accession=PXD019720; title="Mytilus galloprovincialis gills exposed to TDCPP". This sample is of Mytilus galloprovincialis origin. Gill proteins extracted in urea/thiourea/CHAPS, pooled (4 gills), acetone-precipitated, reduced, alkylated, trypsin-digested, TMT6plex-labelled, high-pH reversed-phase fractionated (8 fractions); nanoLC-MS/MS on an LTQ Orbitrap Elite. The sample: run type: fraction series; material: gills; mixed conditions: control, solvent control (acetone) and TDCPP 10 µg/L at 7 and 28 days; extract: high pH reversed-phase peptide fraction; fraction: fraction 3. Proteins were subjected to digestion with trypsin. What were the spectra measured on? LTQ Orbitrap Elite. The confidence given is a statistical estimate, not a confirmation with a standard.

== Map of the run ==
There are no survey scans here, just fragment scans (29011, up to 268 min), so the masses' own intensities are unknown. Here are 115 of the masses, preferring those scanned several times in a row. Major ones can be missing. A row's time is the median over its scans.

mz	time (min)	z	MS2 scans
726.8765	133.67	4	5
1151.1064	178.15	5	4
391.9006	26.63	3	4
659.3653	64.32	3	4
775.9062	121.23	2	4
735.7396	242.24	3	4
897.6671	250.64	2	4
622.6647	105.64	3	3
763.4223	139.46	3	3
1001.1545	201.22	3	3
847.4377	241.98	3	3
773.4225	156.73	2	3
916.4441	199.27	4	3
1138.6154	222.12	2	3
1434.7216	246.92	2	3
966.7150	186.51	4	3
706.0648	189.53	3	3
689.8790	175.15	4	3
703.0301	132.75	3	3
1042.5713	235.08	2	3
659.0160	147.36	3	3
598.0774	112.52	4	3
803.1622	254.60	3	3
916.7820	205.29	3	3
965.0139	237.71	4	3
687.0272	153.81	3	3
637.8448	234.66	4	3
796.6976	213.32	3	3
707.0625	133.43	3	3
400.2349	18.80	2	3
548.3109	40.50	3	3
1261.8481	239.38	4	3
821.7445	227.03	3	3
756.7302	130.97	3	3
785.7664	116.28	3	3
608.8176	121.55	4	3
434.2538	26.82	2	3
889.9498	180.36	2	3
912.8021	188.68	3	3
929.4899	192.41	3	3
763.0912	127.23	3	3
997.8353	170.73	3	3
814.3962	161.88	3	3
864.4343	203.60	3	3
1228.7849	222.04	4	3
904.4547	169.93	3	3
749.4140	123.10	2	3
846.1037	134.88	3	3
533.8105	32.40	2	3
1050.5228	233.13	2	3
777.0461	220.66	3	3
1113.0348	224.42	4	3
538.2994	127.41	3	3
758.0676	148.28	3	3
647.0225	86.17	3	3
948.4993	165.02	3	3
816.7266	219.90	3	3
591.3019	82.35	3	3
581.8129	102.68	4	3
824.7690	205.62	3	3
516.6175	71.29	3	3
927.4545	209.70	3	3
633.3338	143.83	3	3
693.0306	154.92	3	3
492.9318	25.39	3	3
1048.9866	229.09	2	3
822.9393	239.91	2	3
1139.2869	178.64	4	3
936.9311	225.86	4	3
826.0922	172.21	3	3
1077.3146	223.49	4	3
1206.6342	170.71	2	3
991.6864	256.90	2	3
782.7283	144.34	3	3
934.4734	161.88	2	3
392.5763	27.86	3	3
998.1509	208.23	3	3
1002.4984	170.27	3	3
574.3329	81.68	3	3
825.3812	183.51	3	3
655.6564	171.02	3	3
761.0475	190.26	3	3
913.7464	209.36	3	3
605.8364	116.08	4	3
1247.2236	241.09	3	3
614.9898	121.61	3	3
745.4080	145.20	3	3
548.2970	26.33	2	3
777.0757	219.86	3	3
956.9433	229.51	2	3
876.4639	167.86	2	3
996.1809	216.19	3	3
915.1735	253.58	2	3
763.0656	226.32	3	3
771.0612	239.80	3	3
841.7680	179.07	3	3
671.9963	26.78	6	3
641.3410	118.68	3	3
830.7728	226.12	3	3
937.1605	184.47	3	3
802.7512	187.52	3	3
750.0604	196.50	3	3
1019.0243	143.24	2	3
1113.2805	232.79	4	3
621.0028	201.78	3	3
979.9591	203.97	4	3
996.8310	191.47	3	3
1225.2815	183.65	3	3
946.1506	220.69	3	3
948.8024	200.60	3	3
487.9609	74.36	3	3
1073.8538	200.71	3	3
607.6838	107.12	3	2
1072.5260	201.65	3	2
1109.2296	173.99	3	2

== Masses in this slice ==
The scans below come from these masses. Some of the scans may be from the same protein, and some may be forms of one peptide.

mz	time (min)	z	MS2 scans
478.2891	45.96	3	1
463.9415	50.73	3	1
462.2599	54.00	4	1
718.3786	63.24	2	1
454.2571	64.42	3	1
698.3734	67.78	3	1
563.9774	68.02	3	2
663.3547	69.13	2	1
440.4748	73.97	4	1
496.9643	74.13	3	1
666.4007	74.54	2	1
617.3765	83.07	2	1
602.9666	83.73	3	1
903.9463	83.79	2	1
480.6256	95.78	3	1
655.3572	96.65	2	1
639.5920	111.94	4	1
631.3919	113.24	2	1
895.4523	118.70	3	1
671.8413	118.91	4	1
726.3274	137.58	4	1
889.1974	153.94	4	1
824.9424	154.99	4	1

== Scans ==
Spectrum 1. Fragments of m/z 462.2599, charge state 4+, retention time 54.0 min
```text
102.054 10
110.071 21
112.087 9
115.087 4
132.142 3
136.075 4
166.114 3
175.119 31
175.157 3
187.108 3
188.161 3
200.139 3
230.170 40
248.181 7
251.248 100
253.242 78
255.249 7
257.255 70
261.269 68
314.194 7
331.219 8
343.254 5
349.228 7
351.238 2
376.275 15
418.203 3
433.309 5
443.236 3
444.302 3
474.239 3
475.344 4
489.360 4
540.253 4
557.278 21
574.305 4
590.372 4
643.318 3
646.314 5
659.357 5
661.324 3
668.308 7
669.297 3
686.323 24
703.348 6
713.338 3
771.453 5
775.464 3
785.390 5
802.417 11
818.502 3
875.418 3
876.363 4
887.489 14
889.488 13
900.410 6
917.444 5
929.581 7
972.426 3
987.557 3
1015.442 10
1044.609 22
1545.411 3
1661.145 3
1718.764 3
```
Call: (+229.16)-K(+229.16)NLDDVENERR
Confidence in the match: near certain
Annotation:
230.17  cleaved tag
175.12  y1
686.32  y5-NH3
1044.61  b5
557.28  y4-NH3
802.42  y6
1015.44  y8-NH3
102.05  immonium E
112.09  immonium R-NH3
331.22  y2
929.58  b4
314.19  y2-NH3
900.41  y7-NH3
703.35  y5
917.44  y7
785.39  y6-NH3
574.31  y4
443.24  y3-NH3
166.11  y2++
351.24  b2++

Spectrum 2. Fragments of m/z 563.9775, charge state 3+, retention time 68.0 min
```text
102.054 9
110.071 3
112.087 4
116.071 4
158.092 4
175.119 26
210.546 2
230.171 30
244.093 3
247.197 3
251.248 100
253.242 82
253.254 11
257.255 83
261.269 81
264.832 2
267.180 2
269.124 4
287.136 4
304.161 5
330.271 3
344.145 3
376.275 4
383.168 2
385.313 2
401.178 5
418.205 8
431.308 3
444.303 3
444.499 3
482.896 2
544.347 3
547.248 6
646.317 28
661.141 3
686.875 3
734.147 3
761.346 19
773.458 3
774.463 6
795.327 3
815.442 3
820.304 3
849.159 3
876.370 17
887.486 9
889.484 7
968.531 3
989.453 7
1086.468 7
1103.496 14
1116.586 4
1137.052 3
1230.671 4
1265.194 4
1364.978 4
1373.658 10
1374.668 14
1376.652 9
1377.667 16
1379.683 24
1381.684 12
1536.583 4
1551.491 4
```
Relative to scan 1, this peptide measures about 156.10 Da lighter. The peaks in common include scan 1's y1. Moved by the same mass: scan 1's y4 to 418.21 (y3 here), y5 to 547.25 (y4 here), y6 to 646.32 (y5 here), y7 to 761.35 (y6 here).
Call: (+229.16)-K(+229.16)NLDDVENER
Confidence in the match: near certain
Annotation:
230.17  cleaved tag
646.32  y5
175.12  y1
761.35  y6
876.37  y7
1103.50  y9
102.05  immonium E
418.21  y3
989.45  y8
1086.47  y9-NH3
547.25  y4
304.16  y2
401.18  y3-NH3
158.09  y1-NH3
112.09  immonium R-NH3
287.14  y2-NH3

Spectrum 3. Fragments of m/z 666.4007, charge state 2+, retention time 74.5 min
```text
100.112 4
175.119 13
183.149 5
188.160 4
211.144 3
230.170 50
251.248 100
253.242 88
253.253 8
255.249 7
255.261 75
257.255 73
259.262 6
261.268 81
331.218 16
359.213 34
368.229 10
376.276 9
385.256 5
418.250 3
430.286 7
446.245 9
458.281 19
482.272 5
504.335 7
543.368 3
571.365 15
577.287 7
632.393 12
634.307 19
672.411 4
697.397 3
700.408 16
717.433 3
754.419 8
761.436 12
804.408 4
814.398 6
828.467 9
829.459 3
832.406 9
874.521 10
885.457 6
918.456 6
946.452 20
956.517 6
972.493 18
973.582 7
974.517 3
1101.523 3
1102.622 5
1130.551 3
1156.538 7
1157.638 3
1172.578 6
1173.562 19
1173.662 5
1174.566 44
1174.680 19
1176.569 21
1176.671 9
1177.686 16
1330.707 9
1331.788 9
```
Call: (+229.16)-EVLEQQK(+229.16)
Confidence in the match: near certain
Annotation:
230.17  cleaved tag
359.21  b1
458.28  b2
700.41  b4
331.22  a1
571.37  b3
761.44  y4
632.39  y3
874.52  y5
828.47  b5
1331.79  precursor
376.28  y1
973.58  y6
504.34  y2
430.29  a2
956.52  b6
672.41  a4
543.37  a3
Probable co-eluting peptide: (+229.16)-ESMGPTNPIR (2+, m/z 665.85): y1 175.12, y3 385.26, b2 446.25, b3 577.29, b4 634.31, y6 697.40, y7 754.42, b6 832.41, y8 885.46, b7 946.45, y9 972.49

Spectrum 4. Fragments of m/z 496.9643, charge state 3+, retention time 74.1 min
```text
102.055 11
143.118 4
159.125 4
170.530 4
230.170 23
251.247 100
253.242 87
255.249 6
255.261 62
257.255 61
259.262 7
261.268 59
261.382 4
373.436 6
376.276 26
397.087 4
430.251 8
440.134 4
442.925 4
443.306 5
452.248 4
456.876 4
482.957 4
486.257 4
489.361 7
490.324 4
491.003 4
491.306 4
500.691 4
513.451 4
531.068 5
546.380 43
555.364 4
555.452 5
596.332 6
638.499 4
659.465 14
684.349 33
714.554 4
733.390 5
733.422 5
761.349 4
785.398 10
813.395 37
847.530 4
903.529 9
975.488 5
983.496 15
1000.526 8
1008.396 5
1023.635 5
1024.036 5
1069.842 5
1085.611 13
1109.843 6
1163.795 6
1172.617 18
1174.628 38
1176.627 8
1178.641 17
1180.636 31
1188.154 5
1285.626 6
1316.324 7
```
Call: (+229.16)-AERDELGIK(+229.16)
Confidence in the match: very likely
Annotation:
546.38  y3
813.40  b5-NH3
684.35  b4-NH3
376.28  y1
230.17  cleaved tag
983.50  b7-NH3
659.47  y4
102.06  immonium E
903.53  y6
430.25  b2
1000.53  b7
489.36  y2

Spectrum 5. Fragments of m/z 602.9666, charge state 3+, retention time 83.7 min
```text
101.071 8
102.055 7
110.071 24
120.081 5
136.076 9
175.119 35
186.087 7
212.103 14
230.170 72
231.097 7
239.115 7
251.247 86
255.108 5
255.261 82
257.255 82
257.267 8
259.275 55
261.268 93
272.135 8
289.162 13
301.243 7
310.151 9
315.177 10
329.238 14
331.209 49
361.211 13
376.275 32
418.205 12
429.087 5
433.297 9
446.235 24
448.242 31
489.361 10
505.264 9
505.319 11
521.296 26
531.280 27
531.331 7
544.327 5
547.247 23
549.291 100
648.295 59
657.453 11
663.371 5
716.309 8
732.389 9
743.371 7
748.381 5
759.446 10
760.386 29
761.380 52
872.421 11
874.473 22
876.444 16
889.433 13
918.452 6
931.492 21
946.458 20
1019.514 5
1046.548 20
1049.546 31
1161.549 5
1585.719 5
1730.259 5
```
Call: (+229.16)-MSTPNTGQLTEENR
Confidence in the match: near certain
Annotation:
549.29  b3
230.17  cleaved tag
648.30  y5
761.38  y6
175.12  y1
448.24  b2
760.39  b5
531.28  b3-H2O
521.30  a3
547.25  y4
946.46  y8
289.16  y2
361.21  b1
889.43  y7
418.21  y3
732.39  a5
101.07  immonium Q
272.14  y2-NH3
102.06  immonium E
918.45  b7
1161.55  y10

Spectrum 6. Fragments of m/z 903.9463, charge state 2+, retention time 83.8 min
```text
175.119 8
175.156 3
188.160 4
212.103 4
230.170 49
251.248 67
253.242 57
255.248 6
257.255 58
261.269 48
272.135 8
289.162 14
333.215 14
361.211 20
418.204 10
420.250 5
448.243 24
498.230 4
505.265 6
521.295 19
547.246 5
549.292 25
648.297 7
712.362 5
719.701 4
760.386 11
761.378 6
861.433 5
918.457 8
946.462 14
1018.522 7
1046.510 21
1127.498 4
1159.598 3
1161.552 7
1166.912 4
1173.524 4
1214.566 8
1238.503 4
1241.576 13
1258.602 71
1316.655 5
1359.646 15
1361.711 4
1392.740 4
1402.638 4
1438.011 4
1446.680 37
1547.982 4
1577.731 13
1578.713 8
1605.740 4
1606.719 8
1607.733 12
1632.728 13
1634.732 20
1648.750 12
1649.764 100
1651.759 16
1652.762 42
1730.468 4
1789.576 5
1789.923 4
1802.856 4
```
The same neutral mass as scan 5, at another charge and at about the same time. Shared peaks include that scan's y1, y2, y3, y4, y5, y6, y8 and y10.
Call: (+229.16)-MSTPNTGQLTEENR
Confidence in the match: near certain
Annotation:
1258.60  y11
230.17  cleaved tag
1446.68  y13
549.29  b3
448.24  b2
1046.51  b8
361.21  b1
521.30  a3
1359.65  y12
946.46  y8
289.16  y2
333.22  a1
1241.58  y11-NH3
760.39  b5
418.20  y3
918.46  b7
272.14  y2-NH3
175.12  y1
648.30  y5
1161.55  y10
1018.52  a8
761.38  y6
861.43  b6
547.25  y4
420.25  a2
498.23  PNTGQ internal
1159.60  b9

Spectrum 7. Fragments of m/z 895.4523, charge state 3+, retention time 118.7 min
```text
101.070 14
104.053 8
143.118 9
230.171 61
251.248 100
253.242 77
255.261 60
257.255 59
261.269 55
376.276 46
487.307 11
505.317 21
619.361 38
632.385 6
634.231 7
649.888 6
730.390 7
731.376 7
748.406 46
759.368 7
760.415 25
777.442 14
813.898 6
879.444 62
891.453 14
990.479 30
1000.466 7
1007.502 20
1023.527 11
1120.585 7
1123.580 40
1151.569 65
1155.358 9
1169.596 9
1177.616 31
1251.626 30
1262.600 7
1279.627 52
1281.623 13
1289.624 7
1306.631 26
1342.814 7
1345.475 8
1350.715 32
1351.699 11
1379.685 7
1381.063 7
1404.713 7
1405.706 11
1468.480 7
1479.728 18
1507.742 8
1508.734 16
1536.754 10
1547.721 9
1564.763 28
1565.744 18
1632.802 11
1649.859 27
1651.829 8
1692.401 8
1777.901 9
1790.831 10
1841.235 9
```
Call: (+229.16)-VRYEMNEQVEGLQMENEK(+229.16)
Confidence in the match: near certain
Annotation:
1151.57  b7
879.44  y5
230.17  cleaved tag
1279.63  b8
376.28  y1
748.41  y4
1123.58  a7
619.36  y3
1177.62  y8
1251.63  a8
990.48  y6-NH3
1564.76  b11
760.42  b4-NH3
505.32  y2
1007.50  y6
101.07  immonium Q
777.44  b4
891.45  b5-NH3
1405.71  y10
487.31  y2-H2O
1547.72  b11-NH3
104.05  immonium M
1507.74  b10
730.39  y4-H2O
1262.60  b8-NH3
1120.59  y7
731.38  y4-NH3
1289.62  y9-NH3

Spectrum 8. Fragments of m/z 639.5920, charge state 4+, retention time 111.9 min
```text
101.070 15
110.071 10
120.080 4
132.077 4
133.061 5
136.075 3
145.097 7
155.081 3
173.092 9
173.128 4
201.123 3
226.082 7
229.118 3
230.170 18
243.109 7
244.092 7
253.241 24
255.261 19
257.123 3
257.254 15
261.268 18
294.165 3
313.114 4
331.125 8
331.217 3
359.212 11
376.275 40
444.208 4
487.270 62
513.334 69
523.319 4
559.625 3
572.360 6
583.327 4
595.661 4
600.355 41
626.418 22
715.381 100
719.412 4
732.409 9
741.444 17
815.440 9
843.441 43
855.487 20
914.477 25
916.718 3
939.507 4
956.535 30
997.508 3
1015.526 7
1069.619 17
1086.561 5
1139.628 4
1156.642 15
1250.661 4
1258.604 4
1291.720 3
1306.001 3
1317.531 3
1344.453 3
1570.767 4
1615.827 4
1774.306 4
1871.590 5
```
Call: (+229.16)-EQLDQATAANQSLTNDIHK(+229.16)
Confidence in the match: near certain
Annotation:
715.38  b4
513.33  y2
487.27  b2
843.44  b5
600.36  b3
376.28  y1
956.54  y6
914.48  b6
626.42  y3
855.49  y5
230.17  cleaved tag
741.44  y4
1069.62  y7
1156.64  y8
101.07  immonium Q
359.21  b1
110.07  immonium H
173.09  AT internal
815.44  a5
331.13  TND internal
243.11  NQ internal
145.10  AT-CO internal
1015.53  b7
244.09  DQ internal
572.36  a3
1086.56  b8
939.51  y6-NH3
1139.63  y8-NH3
583.33  b3-NH3
313.11  TND-H2O internal
173.13  SL-CO internal
444.21  LTND internal
201.12  SL internal
257.12  AAN internal
331.22  a1
997.51  b7-H2O
155.08  AT-H2O internal
229.12  LD internal

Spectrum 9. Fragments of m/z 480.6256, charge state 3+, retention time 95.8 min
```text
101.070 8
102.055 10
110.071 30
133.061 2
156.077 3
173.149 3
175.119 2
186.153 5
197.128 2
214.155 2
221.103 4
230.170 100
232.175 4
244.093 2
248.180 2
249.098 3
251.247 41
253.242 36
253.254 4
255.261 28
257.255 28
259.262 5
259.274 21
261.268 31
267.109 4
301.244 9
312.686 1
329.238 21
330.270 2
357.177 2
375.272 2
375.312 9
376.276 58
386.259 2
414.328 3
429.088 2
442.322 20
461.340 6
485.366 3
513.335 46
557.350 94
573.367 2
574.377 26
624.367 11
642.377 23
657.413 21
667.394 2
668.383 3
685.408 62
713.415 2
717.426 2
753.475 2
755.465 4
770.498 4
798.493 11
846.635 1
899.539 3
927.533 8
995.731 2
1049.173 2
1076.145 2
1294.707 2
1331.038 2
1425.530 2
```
Call: (+229.16)-VIDQLEHK(+229.16)
Confidence in the match: near certain
Annotation:
230.17  cleaved tag
557.35  b3
685.41  b4
376.28  y1
513.34  y2
110.07  immonium H
642.38  y3
657.41  a4
329.24  b1
442.32  b2
798.49  b5
624.37  y3-H2O
102.06  immonium E
301.24  a1
927.53  b6
101.07  immonium Q
770.50  a5
755.47  y4
267.11  EH internal
899.54  a6
414.33  a2
668.38  b4-NH3
249.10  EH-H2O internal
667.39  b4-H2O
357.18  IDQ internal
244.09  DQ internal
312.69  y3-H2O++

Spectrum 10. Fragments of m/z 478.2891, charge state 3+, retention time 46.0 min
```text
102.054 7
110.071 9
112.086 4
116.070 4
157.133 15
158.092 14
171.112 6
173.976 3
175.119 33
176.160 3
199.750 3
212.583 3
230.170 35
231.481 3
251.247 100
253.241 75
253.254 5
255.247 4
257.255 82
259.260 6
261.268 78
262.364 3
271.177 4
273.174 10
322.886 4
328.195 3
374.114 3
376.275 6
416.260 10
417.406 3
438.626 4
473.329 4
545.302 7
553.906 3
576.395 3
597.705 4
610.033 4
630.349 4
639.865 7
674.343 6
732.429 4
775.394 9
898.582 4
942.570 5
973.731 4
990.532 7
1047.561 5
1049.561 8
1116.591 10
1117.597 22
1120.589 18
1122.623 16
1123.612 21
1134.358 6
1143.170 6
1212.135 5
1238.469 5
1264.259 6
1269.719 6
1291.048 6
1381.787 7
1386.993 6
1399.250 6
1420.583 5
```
Call: (+229.16)-AK(+229.16)TEEAGLR
Confidence in the match: very likely
Annotation:
230.17  cleaved tag
175.12  y1
158.09  y1-NH3
416.26  y4
775.39  y7
545.30  y5
102.05  immonium E
674.34  y6
112.09  immonium R-NH3
271.18  y2-NH3
328.20  y3-NH3

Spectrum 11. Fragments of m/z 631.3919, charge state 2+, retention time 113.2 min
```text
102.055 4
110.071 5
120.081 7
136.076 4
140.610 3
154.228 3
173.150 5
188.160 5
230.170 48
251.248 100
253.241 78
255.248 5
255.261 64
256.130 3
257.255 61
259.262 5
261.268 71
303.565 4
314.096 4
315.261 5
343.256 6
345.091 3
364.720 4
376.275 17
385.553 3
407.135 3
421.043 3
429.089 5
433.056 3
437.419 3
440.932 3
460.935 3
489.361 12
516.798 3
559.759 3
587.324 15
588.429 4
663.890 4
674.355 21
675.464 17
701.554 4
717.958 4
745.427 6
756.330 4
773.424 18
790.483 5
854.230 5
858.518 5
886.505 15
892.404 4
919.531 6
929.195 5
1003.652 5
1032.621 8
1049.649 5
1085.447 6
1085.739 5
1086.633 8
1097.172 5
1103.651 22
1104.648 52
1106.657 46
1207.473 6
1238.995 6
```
Call: (+229.16)-LEDSVLK(+229.16)
Confidence in the match: near certain
Annotation:
230.17  cleaved tag
674.36  b4
773.42  b5
376.28  y1
675.46  y4
587.32  b3
886.51  b6
489.36  y2
343.26  b1
745.43  a5
919.53  y6
315.26  a1
790.48  y5
858.52  a6
588.43  y3
102.06  immonium E

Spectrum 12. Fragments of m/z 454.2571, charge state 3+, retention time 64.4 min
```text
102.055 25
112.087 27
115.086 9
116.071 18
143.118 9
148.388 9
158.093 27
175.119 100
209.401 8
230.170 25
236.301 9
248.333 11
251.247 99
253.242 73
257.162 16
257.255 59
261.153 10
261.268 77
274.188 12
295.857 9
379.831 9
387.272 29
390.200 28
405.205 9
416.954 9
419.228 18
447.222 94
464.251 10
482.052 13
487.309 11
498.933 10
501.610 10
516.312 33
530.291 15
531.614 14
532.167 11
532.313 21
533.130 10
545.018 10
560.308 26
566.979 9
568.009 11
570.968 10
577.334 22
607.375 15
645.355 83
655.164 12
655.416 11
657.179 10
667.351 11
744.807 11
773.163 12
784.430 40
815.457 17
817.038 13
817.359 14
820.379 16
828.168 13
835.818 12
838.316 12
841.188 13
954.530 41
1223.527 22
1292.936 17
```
Call: (+229.16)-C(+57.02)GIREELVR
Confidence in the match: near certain
Annotation:
175.12  y1
447.22  b2
645.36  y5
954.53  y8-NH3
784.43  y6-NH3
516.31  y4
387.27  y3
390.20  b1
112.09  immonium R-NH3
158.09  y1-NH3
560.31  b3
230.17  cleaved tag
102.06  immonium E
532.31  a3
419.23  a2
257.16  y2-NH3
274.19  y2

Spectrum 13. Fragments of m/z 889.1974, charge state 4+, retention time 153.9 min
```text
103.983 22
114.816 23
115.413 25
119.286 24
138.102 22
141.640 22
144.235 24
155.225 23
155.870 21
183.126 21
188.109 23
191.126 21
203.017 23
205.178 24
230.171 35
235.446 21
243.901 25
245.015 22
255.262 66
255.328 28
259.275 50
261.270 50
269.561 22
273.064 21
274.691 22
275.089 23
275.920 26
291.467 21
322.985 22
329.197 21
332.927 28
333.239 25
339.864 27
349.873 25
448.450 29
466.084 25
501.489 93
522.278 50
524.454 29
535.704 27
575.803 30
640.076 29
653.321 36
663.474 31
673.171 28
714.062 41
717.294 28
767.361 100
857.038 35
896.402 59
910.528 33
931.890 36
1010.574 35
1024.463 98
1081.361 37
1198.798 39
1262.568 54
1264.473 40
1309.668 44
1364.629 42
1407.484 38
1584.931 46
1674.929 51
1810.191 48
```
Call: (+229.16)-YEMNEQVEGLQMENEK(+229.16)LQAANTELQR
Confidence in the match: toss-up
Annotation:
767.36  b4
1024.46  b6
896.40  b5
522.28  b2
653.32  b3
230.17  cleaved tag

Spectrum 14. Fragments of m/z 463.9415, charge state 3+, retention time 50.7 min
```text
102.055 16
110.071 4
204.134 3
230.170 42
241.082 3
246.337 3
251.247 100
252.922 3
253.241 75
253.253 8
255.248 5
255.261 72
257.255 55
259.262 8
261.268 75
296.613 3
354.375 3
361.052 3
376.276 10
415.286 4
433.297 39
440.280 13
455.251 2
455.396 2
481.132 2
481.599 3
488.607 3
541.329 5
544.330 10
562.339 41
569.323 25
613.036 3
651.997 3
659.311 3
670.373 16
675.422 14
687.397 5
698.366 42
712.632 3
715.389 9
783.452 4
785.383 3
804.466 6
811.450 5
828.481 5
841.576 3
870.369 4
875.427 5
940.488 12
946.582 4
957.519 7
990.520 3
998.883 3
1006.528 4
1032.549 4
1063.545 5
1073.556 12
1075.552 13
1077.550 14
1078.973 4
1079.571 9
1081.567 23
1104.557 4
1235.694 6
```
Call: (+229.16)-AREELEGK(+229.16)
Confidence in the match: near certain
Annotation:
230.17  cleaved tag
698.37  b4-NH3
562.34  y3
433.30  y2
569.32  b3-NH3
102.06  immonium E
675.42  y4
440.28  b2-NH3
940.49  b6-NH3
376.28  y1
544.33  y3-H2O
715.39  b4
957.52  b6
804.47  y5
828.48  b5
811.45  b5-NH3
687.40  a4
415.29  y2-H2O

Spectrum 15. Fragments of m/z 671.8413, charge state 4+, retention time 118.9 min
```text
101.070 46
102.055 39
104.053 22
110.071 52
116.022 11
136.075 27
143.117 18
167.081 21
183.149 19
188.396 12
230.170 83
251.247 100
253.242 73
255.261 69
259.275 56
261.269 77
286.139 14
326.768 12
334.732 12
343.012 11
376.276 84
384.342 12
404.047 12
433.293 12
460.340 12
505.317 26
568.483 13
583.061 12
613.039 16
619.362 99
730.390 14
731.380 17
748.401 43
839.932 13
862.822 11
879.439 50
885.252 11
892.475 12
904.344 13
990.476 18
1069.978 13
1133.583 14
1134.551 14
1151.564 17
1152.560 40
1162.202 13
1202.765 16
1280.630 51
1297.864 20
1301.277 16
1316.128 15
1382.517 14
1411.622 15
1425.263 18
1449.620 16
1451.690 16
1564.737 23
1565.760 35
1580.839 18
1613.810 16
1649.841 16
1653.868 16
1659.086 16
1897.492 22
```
Same neutral mass as scan 7, in a different charge state and at about the same time. Shared peaks include scan 7's b7, b11, y1, y2, y3, y4 and y5.
Call: (+229.16)-VRYEMNEQVEGLQMENEK(+229.16)
Confidence in the match: very likely
Annotation:
619.36  y3
376.28  y1
230.17  cleaved tag
879.44  y5
101.07  immonium Q
748.40  y4
102.06  immonium E
136.08  immonium Y
505.32  y2
1564.74  b11
104.05  immonium M
990.48  y6-NH3
1151.56  b7
731.38  y4-NH3
286.14  VEG internal
730.39  y4-H2O
1134.55  b7-NH3

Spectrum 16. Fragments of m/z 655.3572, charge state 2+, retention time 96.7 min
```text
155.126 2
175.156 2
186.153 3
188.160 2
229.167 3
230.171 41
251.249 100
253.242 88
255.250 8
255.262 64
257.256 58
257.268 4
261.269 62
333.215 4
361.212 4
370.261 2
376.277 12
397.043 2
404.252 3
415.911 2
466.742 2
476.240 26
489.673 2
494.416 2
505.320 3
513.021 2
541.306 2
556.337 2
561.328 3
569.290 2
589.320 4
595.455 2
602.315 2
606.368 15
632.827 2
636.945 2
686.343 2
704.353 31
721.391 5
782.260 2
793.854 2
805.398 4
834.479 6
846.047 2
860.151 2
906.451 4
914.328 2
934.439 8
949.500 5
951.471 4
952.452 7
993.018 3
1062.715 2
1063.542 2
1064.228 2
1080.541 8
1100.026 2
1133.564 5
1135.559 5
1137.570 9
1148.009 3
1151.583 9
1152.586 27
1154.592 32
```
Call: (+229.16)-MDLDTEK(+229.16)
Confidence in the match: near certain
Annotation:
230.17  cleaved tag
704.35  b4
476.24  b2
606.37  y3
376.28  y1
934.44  b6
834.48  y5
949.50  y6
721.39  y4
361.21  b1
589.32  b3
805.40  b5
906.45  a6
333.22  a1
505.32  y2
561.33  a3
686.34  b4-H2O
466.74  y6-NH3++

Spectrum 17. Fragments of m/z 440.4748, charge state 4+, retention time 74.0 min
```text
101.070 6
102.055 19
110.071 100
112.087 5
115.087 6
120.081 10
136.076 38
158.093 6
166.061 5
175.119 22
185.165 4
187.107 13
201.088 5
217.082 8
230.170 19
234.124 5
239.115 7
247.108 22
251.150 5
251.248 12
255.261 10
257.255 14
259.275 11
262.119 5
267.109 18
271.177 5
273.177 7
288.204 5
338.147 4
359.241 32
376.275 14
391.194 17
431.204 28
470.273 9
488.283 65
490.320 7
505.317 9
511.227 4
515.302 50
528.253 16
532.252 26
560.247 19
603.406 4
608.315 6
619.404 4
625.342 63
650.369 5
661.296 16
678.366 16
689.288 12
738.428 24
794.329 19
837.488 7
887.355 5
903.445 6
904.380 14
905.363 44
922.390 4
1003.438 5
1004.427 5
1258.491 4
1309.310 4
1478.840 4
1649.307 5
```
Call: QYREETDVIHEALR
Confidence in the match: near certain
Annotation:
110.07  immonium H
488.28  y4
625.34  y5
905.36  b7-NH3
136.08  immonium Y
359.24  y3
431.20  b3-NH3
738.43  y6
175.12  y1
560.25  b4-NH3
102.06  immonium E
267.11  HE internal
904.38  b7-H2O
689.29  b5-NH3
470.27  y4-H2O
217.08  TD internal
837.49  y7
239.12  HE-CO internal
158.09  y1-NH3
101.07  a1
608.32  y5-NH3
288.20  y2
1004.43  b8-NH3
1003.44  b8-H2O
112.09  immonium R-NH3
201.09  EA internal
251.15  IH internal
271.18  y2-NH3
922.39  b7
511.23  b8++
338.15  HEA internal

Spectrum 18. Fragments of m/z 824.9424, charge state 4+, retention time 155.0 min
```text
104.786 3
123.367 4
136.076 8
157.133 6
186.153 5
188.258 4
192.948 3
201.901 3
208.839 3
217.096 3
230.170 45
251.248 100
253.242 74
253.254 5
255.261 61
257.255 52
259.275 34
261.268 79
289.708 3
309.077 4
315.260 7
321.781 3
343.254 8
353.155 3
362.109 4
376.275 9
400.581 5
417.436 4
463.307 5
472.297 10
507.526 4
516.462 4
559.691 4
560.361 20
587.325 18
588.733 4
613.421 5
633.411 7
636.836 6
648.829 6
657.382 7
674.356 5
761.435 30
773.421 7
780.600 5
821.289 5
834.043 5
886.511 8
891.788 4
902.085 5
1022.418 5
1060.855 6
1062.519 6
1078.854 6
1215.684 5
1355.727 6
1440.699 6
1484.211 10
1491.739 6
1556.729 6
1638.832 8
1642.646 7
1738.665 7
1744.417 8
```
Relative to scan 11, this peptide measures about 2034.97 Da heavier. Recurring here: that scan's b1, b3, b4, b5, b6 and y1.
Call: (+229.16)-LEDSVLK(+229.16)EVDDYTIRGEDSNPSK(+229.16)
Confidence in the match: near certain
Annotation:
230.17  cleaved tag
761.44  y5
560.36  y3
587.33  b3
472.30  b2
376.28  y1
886.51  b6
136.08  immonium Y
343.25  b1
773.42  b5
657.38  y4-NH3
315.26  a1
1062.52  y8
1355.73  y20++
463.31  y2
674.36  b4

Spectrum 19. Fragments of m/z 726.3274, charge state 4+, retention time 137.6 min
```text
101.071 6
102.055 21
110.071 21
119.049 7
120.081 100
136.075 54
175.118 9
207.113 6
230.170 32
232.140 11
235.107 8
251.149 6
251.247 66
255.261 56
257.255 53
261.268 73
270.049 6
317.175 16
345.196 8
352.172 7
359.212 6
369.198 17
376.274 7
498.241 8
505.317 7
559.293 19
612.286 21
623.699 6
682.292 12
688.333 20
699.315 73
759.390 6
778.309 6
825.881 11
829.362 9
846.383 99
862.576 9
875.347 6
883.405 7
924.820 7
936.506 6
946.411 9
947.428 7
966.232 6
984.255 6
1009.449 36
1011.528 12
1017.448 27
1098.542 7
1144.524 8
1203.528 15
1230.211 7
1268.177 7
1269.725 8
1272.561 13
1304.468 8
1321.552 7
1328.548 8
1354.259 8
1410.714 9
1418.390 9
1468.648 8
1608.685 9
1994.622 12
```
Call: (+229.16)-EAEWREEEQSFNEYFSNEHGR
Confidence in the match: near certain
Annotation:
120.08  immonium F
846.38  y7
699.32  y6
136.08  immonium Y
1009.45  y8
230.17  cleaved tag
110.07  immonium H
102.06  immonium E
612.29  y5
559.29  b3
369.20  y3
682.29  y6-NH3
232.14  y2
825.88  b11++
175.12  y1
829.36  y7-NH3
498.24  y4
235.11  SF internal
352.17  y3-NH3
947.43  b13++
207.11  SF-CO internal
101.07  immonium Q
359.21  b1
Probable co-eluting peptide: (+229.16)-DIDDEEAWIK(+229.16)EK(+229.16) (3+, m/z 726.74): y1 376.27, y2 505.32, b4 688.33, y3 862.58, b7 1017.45, b8 1203.53

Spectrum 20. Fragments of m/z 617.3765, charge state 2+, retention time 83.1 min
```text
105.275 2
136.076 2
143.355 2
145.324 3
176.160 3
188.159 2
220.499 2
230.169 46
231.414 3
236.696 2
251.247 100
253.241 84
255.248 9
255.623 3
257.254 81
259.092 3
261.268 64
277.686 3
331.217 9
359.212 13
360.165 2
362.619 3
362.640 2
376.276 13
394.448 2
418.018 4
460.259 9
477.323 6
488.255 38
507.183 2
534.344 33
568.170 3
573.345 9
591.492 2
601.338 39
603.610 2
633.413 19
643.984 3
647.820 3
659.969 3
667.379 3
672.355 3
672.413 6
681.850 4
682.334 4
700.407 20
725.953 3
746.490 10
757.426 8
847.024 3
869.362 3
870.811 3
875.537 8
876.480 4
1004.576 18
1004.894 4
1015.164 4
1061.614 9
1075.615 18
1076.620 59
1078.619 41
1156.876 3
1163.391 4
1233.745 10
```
Call: (+229.16)-EELVGTK(+229.16)
Confidence in the match: near certain
Annotation:
230.17  cleaved tag
601.34  b3
488.26  b2
534.34  y3
700.41  b4
633.41  y4
376.28  y1
359.21  b1
746.49  y5
1233.75  precursor
573.35  a3
460.26  a2
331.22  a1
757.43  b5
875.54  y6
672.41  a4
477.32  y2

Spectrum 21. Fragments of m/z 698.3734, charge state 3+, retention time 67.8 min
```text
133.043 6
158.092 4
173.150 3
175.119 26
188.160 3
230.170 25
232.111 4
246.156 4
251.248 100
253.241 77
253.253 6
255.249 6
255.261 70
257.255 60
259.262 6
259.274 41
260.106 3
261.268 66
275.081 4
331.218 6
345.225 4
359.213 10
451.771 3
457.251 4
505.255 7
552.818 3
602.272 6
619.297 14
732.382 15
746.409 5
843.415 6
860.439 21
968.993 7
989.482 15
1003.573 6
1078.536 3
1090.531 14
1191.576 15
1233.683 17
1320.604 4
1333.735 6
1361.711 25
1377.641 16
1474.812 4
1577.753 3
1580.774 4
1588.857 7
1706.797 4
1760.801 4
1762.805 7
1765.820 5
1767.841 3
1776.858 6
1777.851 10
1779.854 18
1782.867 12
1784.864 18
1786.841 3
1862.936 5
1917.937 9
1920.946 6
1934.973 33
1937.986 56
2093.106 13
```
Call: (+229.16)-EK(+229.16)GETTEQLNC(+57.02)VAR
Confidence in the match: near certain
Annotation:
175.12  y1
230.17  cleaved tag
860.44  y7
1377.64  y12
1191.58  y10
989.48  y8
732.38  y6
619.30  y5
1090.53  y9
2093.11  precursor
359.21  b1
1588.86  b10
505.26  y4
843.42  y7-NH3
1003.57  b5
331.22  a1
602.27  y5-NH3
133.04  immonium C(cam)
246.16  y2
345.23  y3
1474.81  b9
158.09  y1-NH3
451.77  b4++
552.82  b6++

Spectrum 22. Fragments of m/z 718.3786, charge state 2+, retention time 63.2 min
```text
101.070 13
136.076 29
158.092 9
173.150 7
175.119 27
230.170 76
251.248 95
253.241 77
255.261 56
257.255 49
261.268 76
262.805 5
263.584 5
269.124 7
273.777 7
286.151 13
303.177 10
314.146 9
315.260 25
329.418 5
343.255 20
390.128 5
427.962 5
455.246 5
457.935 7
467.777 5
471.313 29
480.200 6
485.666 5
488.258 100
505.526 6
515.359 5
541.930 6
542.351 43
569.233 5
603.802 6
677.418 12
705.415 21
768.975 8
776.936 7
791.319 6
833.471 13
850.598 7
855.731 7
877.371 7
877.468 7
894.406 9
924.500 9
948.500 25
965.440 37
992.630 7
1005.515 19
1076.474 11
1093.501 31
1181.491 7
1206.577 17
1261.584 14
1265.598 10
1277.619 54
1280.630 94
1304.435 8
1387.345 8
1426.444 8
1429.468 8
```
Call: (+229.16)-LQAYQDGQQR
Confidence in the match: near certain
Annotation:
488.26  y4
230.17  cleaved tag
542.35  b3
965.44  y8
1093.50  y9
136.08  immonium Y
471.31  b2
175.12  y1
948.50  b6
315.26  a1
705.42  b4
343.26  b1
1005.52  b7
101.07  immonium Q
833.47  b5
286.15  y2-NH3
677.42  a4
1076.47  y9-NH3
303.18  y2
894.41  y7
158.09  y1-NH3
314.15  GQQ internal
877.37  y7-NH3

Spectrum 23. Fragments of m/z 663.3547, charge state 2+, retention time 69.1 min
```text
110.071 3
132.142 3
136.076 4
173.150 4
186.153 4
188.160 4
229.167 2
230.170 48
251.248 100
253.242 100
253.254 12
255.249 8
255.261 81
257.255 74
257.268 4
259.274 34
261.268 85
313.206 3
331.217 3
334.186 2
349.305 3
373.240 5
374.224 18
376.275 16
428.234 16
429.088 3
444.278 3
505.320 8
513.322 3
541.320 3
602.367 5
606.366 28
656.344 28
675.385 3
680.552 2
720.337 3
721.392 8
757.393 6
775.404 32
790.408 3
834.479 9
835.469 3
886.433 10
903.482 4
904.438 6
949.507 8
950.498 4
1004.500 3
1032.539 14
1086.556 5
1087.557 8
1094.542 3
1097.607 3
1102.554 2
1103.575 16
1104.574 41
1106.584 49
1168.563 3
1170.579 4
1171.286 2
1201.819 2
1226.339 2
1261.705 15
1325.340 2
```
Compared with scan 16, this peptide measures about 15.99 Da heavier. Recurring here: scan 16's y1, y2, y3, y4, y5 and y6. Moved by the same mass: that scan's b4 to 720.34.
Call: (+229.16)-M(+15.99)DLDTEK(+229.16)
Confidence in the match: very likely
Annotation:
230.17  cleaved tag
656.34  b4-CH4SO
606.37  y3
376.28  y1
428.23  b2-CH4SO
886.43  b6-CH4SO
834.48  y5
505.32  y2
949.51  y6
721.39  y4
757.39  b5-CH4SO
541.32  b3-CH4SO
720.34  b4

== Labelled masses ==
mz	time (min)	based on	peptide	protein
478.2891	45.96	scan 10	(+229.16)-AK(+229.16)TEEAGLR	Rootletin (A0A8B6DTX0)
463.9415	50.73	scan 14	(+229.16)-AREELEGK(+229.16)	Rootletin (A0A8B6DTX0)
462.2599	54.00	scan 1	(+229.16)-K(+229.16)NLDDVENERR	Rootletin (A0A8B6DTX0)
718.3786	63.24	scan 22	(+229.16)-LQAYQDGQQR	Rootletin (A0A8B6DTX0)
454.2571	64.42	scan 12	(+229.16)-C(+57.02)GIREELVR	Rootletin (A0A8B6DTX0)
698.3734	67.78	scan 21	(+229.16)-EK(+229.16)GETTEQLNC(+57.02)VAR	Rootletin (A0A8B6DTX0)
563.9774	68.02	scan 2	(+229.16)-K(+229.16)NLDDVENER	Rootletin (A0A8B6DTX0)
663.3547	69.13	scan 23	(+229.16)-M(+15.99)DLDTEK(+229.16)	Rootletin (A0A8B6DTX0)
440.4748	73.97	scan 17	QYREETDVIHEALR	Rootletin (A0A8B6DTX0)
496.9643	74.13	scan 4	(+229.16)-AERDELGIK(+229.16)	Rootletin (A0A8B6DTX0)
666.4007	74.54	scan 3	(+229.16)-EVLEQQK(+229.16)	Rootletin (A0A8B6DTX0)
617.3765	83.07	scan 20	(+229.16)-EELVGTK(+229.16)	Rootletin (A0A8B6DTX0)
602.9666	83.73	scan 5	(+229.16)-MSTPNTGQLTEENR	Rootletin (A0A8B6DTX0)
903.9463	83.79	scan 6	(+229.16)-MSTPNTGQLTEENR	Rootletin (A0A8B6DTX0)
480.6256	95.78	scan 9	(+229.16)-VIDQLEHK(+229.16)	Rootletin (A0A8B6DTX0)
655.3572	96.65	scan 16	(+229.16)-MDLDTEK(+229.16)	Rootletin (A0A8B6DTX0)
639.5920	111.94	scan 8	(+229.16)-EQLDQATAANQSLTNDIHK(+229.16)	Rootletin (A0A8B6DTX0)
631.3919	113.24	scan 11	(+229.16)-LEDSVLK(+229.16)	Rootletin (A0A8B6DTX0)
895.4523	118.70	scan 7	(+229.16)-VRYEMNEQVEGLQMENEK(+229.16)	Rootletin (A0A8B6DTX0)
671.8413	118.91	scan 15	(+229.16)-VRYEMNEQVEGLQMENEK(+229.16)	Rootletin (A0A8B6DTX0)
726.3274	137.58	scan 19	(+229.16)-EAEWREEEQSFNEYFSNEHGR	Rootletin (A0A8B6DTX0)
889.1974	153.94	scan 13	(+229.16)-YEMNEQVEGLQMENEK(+229.16)LQAANTELQR (uncertain)	Rootletin (A0A8B6DTX0), if the peptide is right
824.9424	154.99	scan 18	(+229.16)-LEDSVLK(+229.16)EVDDYTIRGEDSNPSK(+229.16)	Rootletin (A0A8B6DTX0)

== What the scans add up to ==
- Scans 1, 2, 3, 4, 5, 6, 7, 8, 9, 10, 11, 12, 14, 15, 16, 17, 18, 19, 20, 21, 22 and 23: 19 peptides of Rootletin (MGAL_10B030738, A0A8B6DTX0). These scans cover residues 49-71, 96-109, 127-135, 183-192, 279-297, 305-333, 485-498, 593-603, 650-667, 706-713, 719-725, 736-742, 766-774, 820-828, 834-840 and 867-880 of its 1630 residues. Scan 13 may belong here too.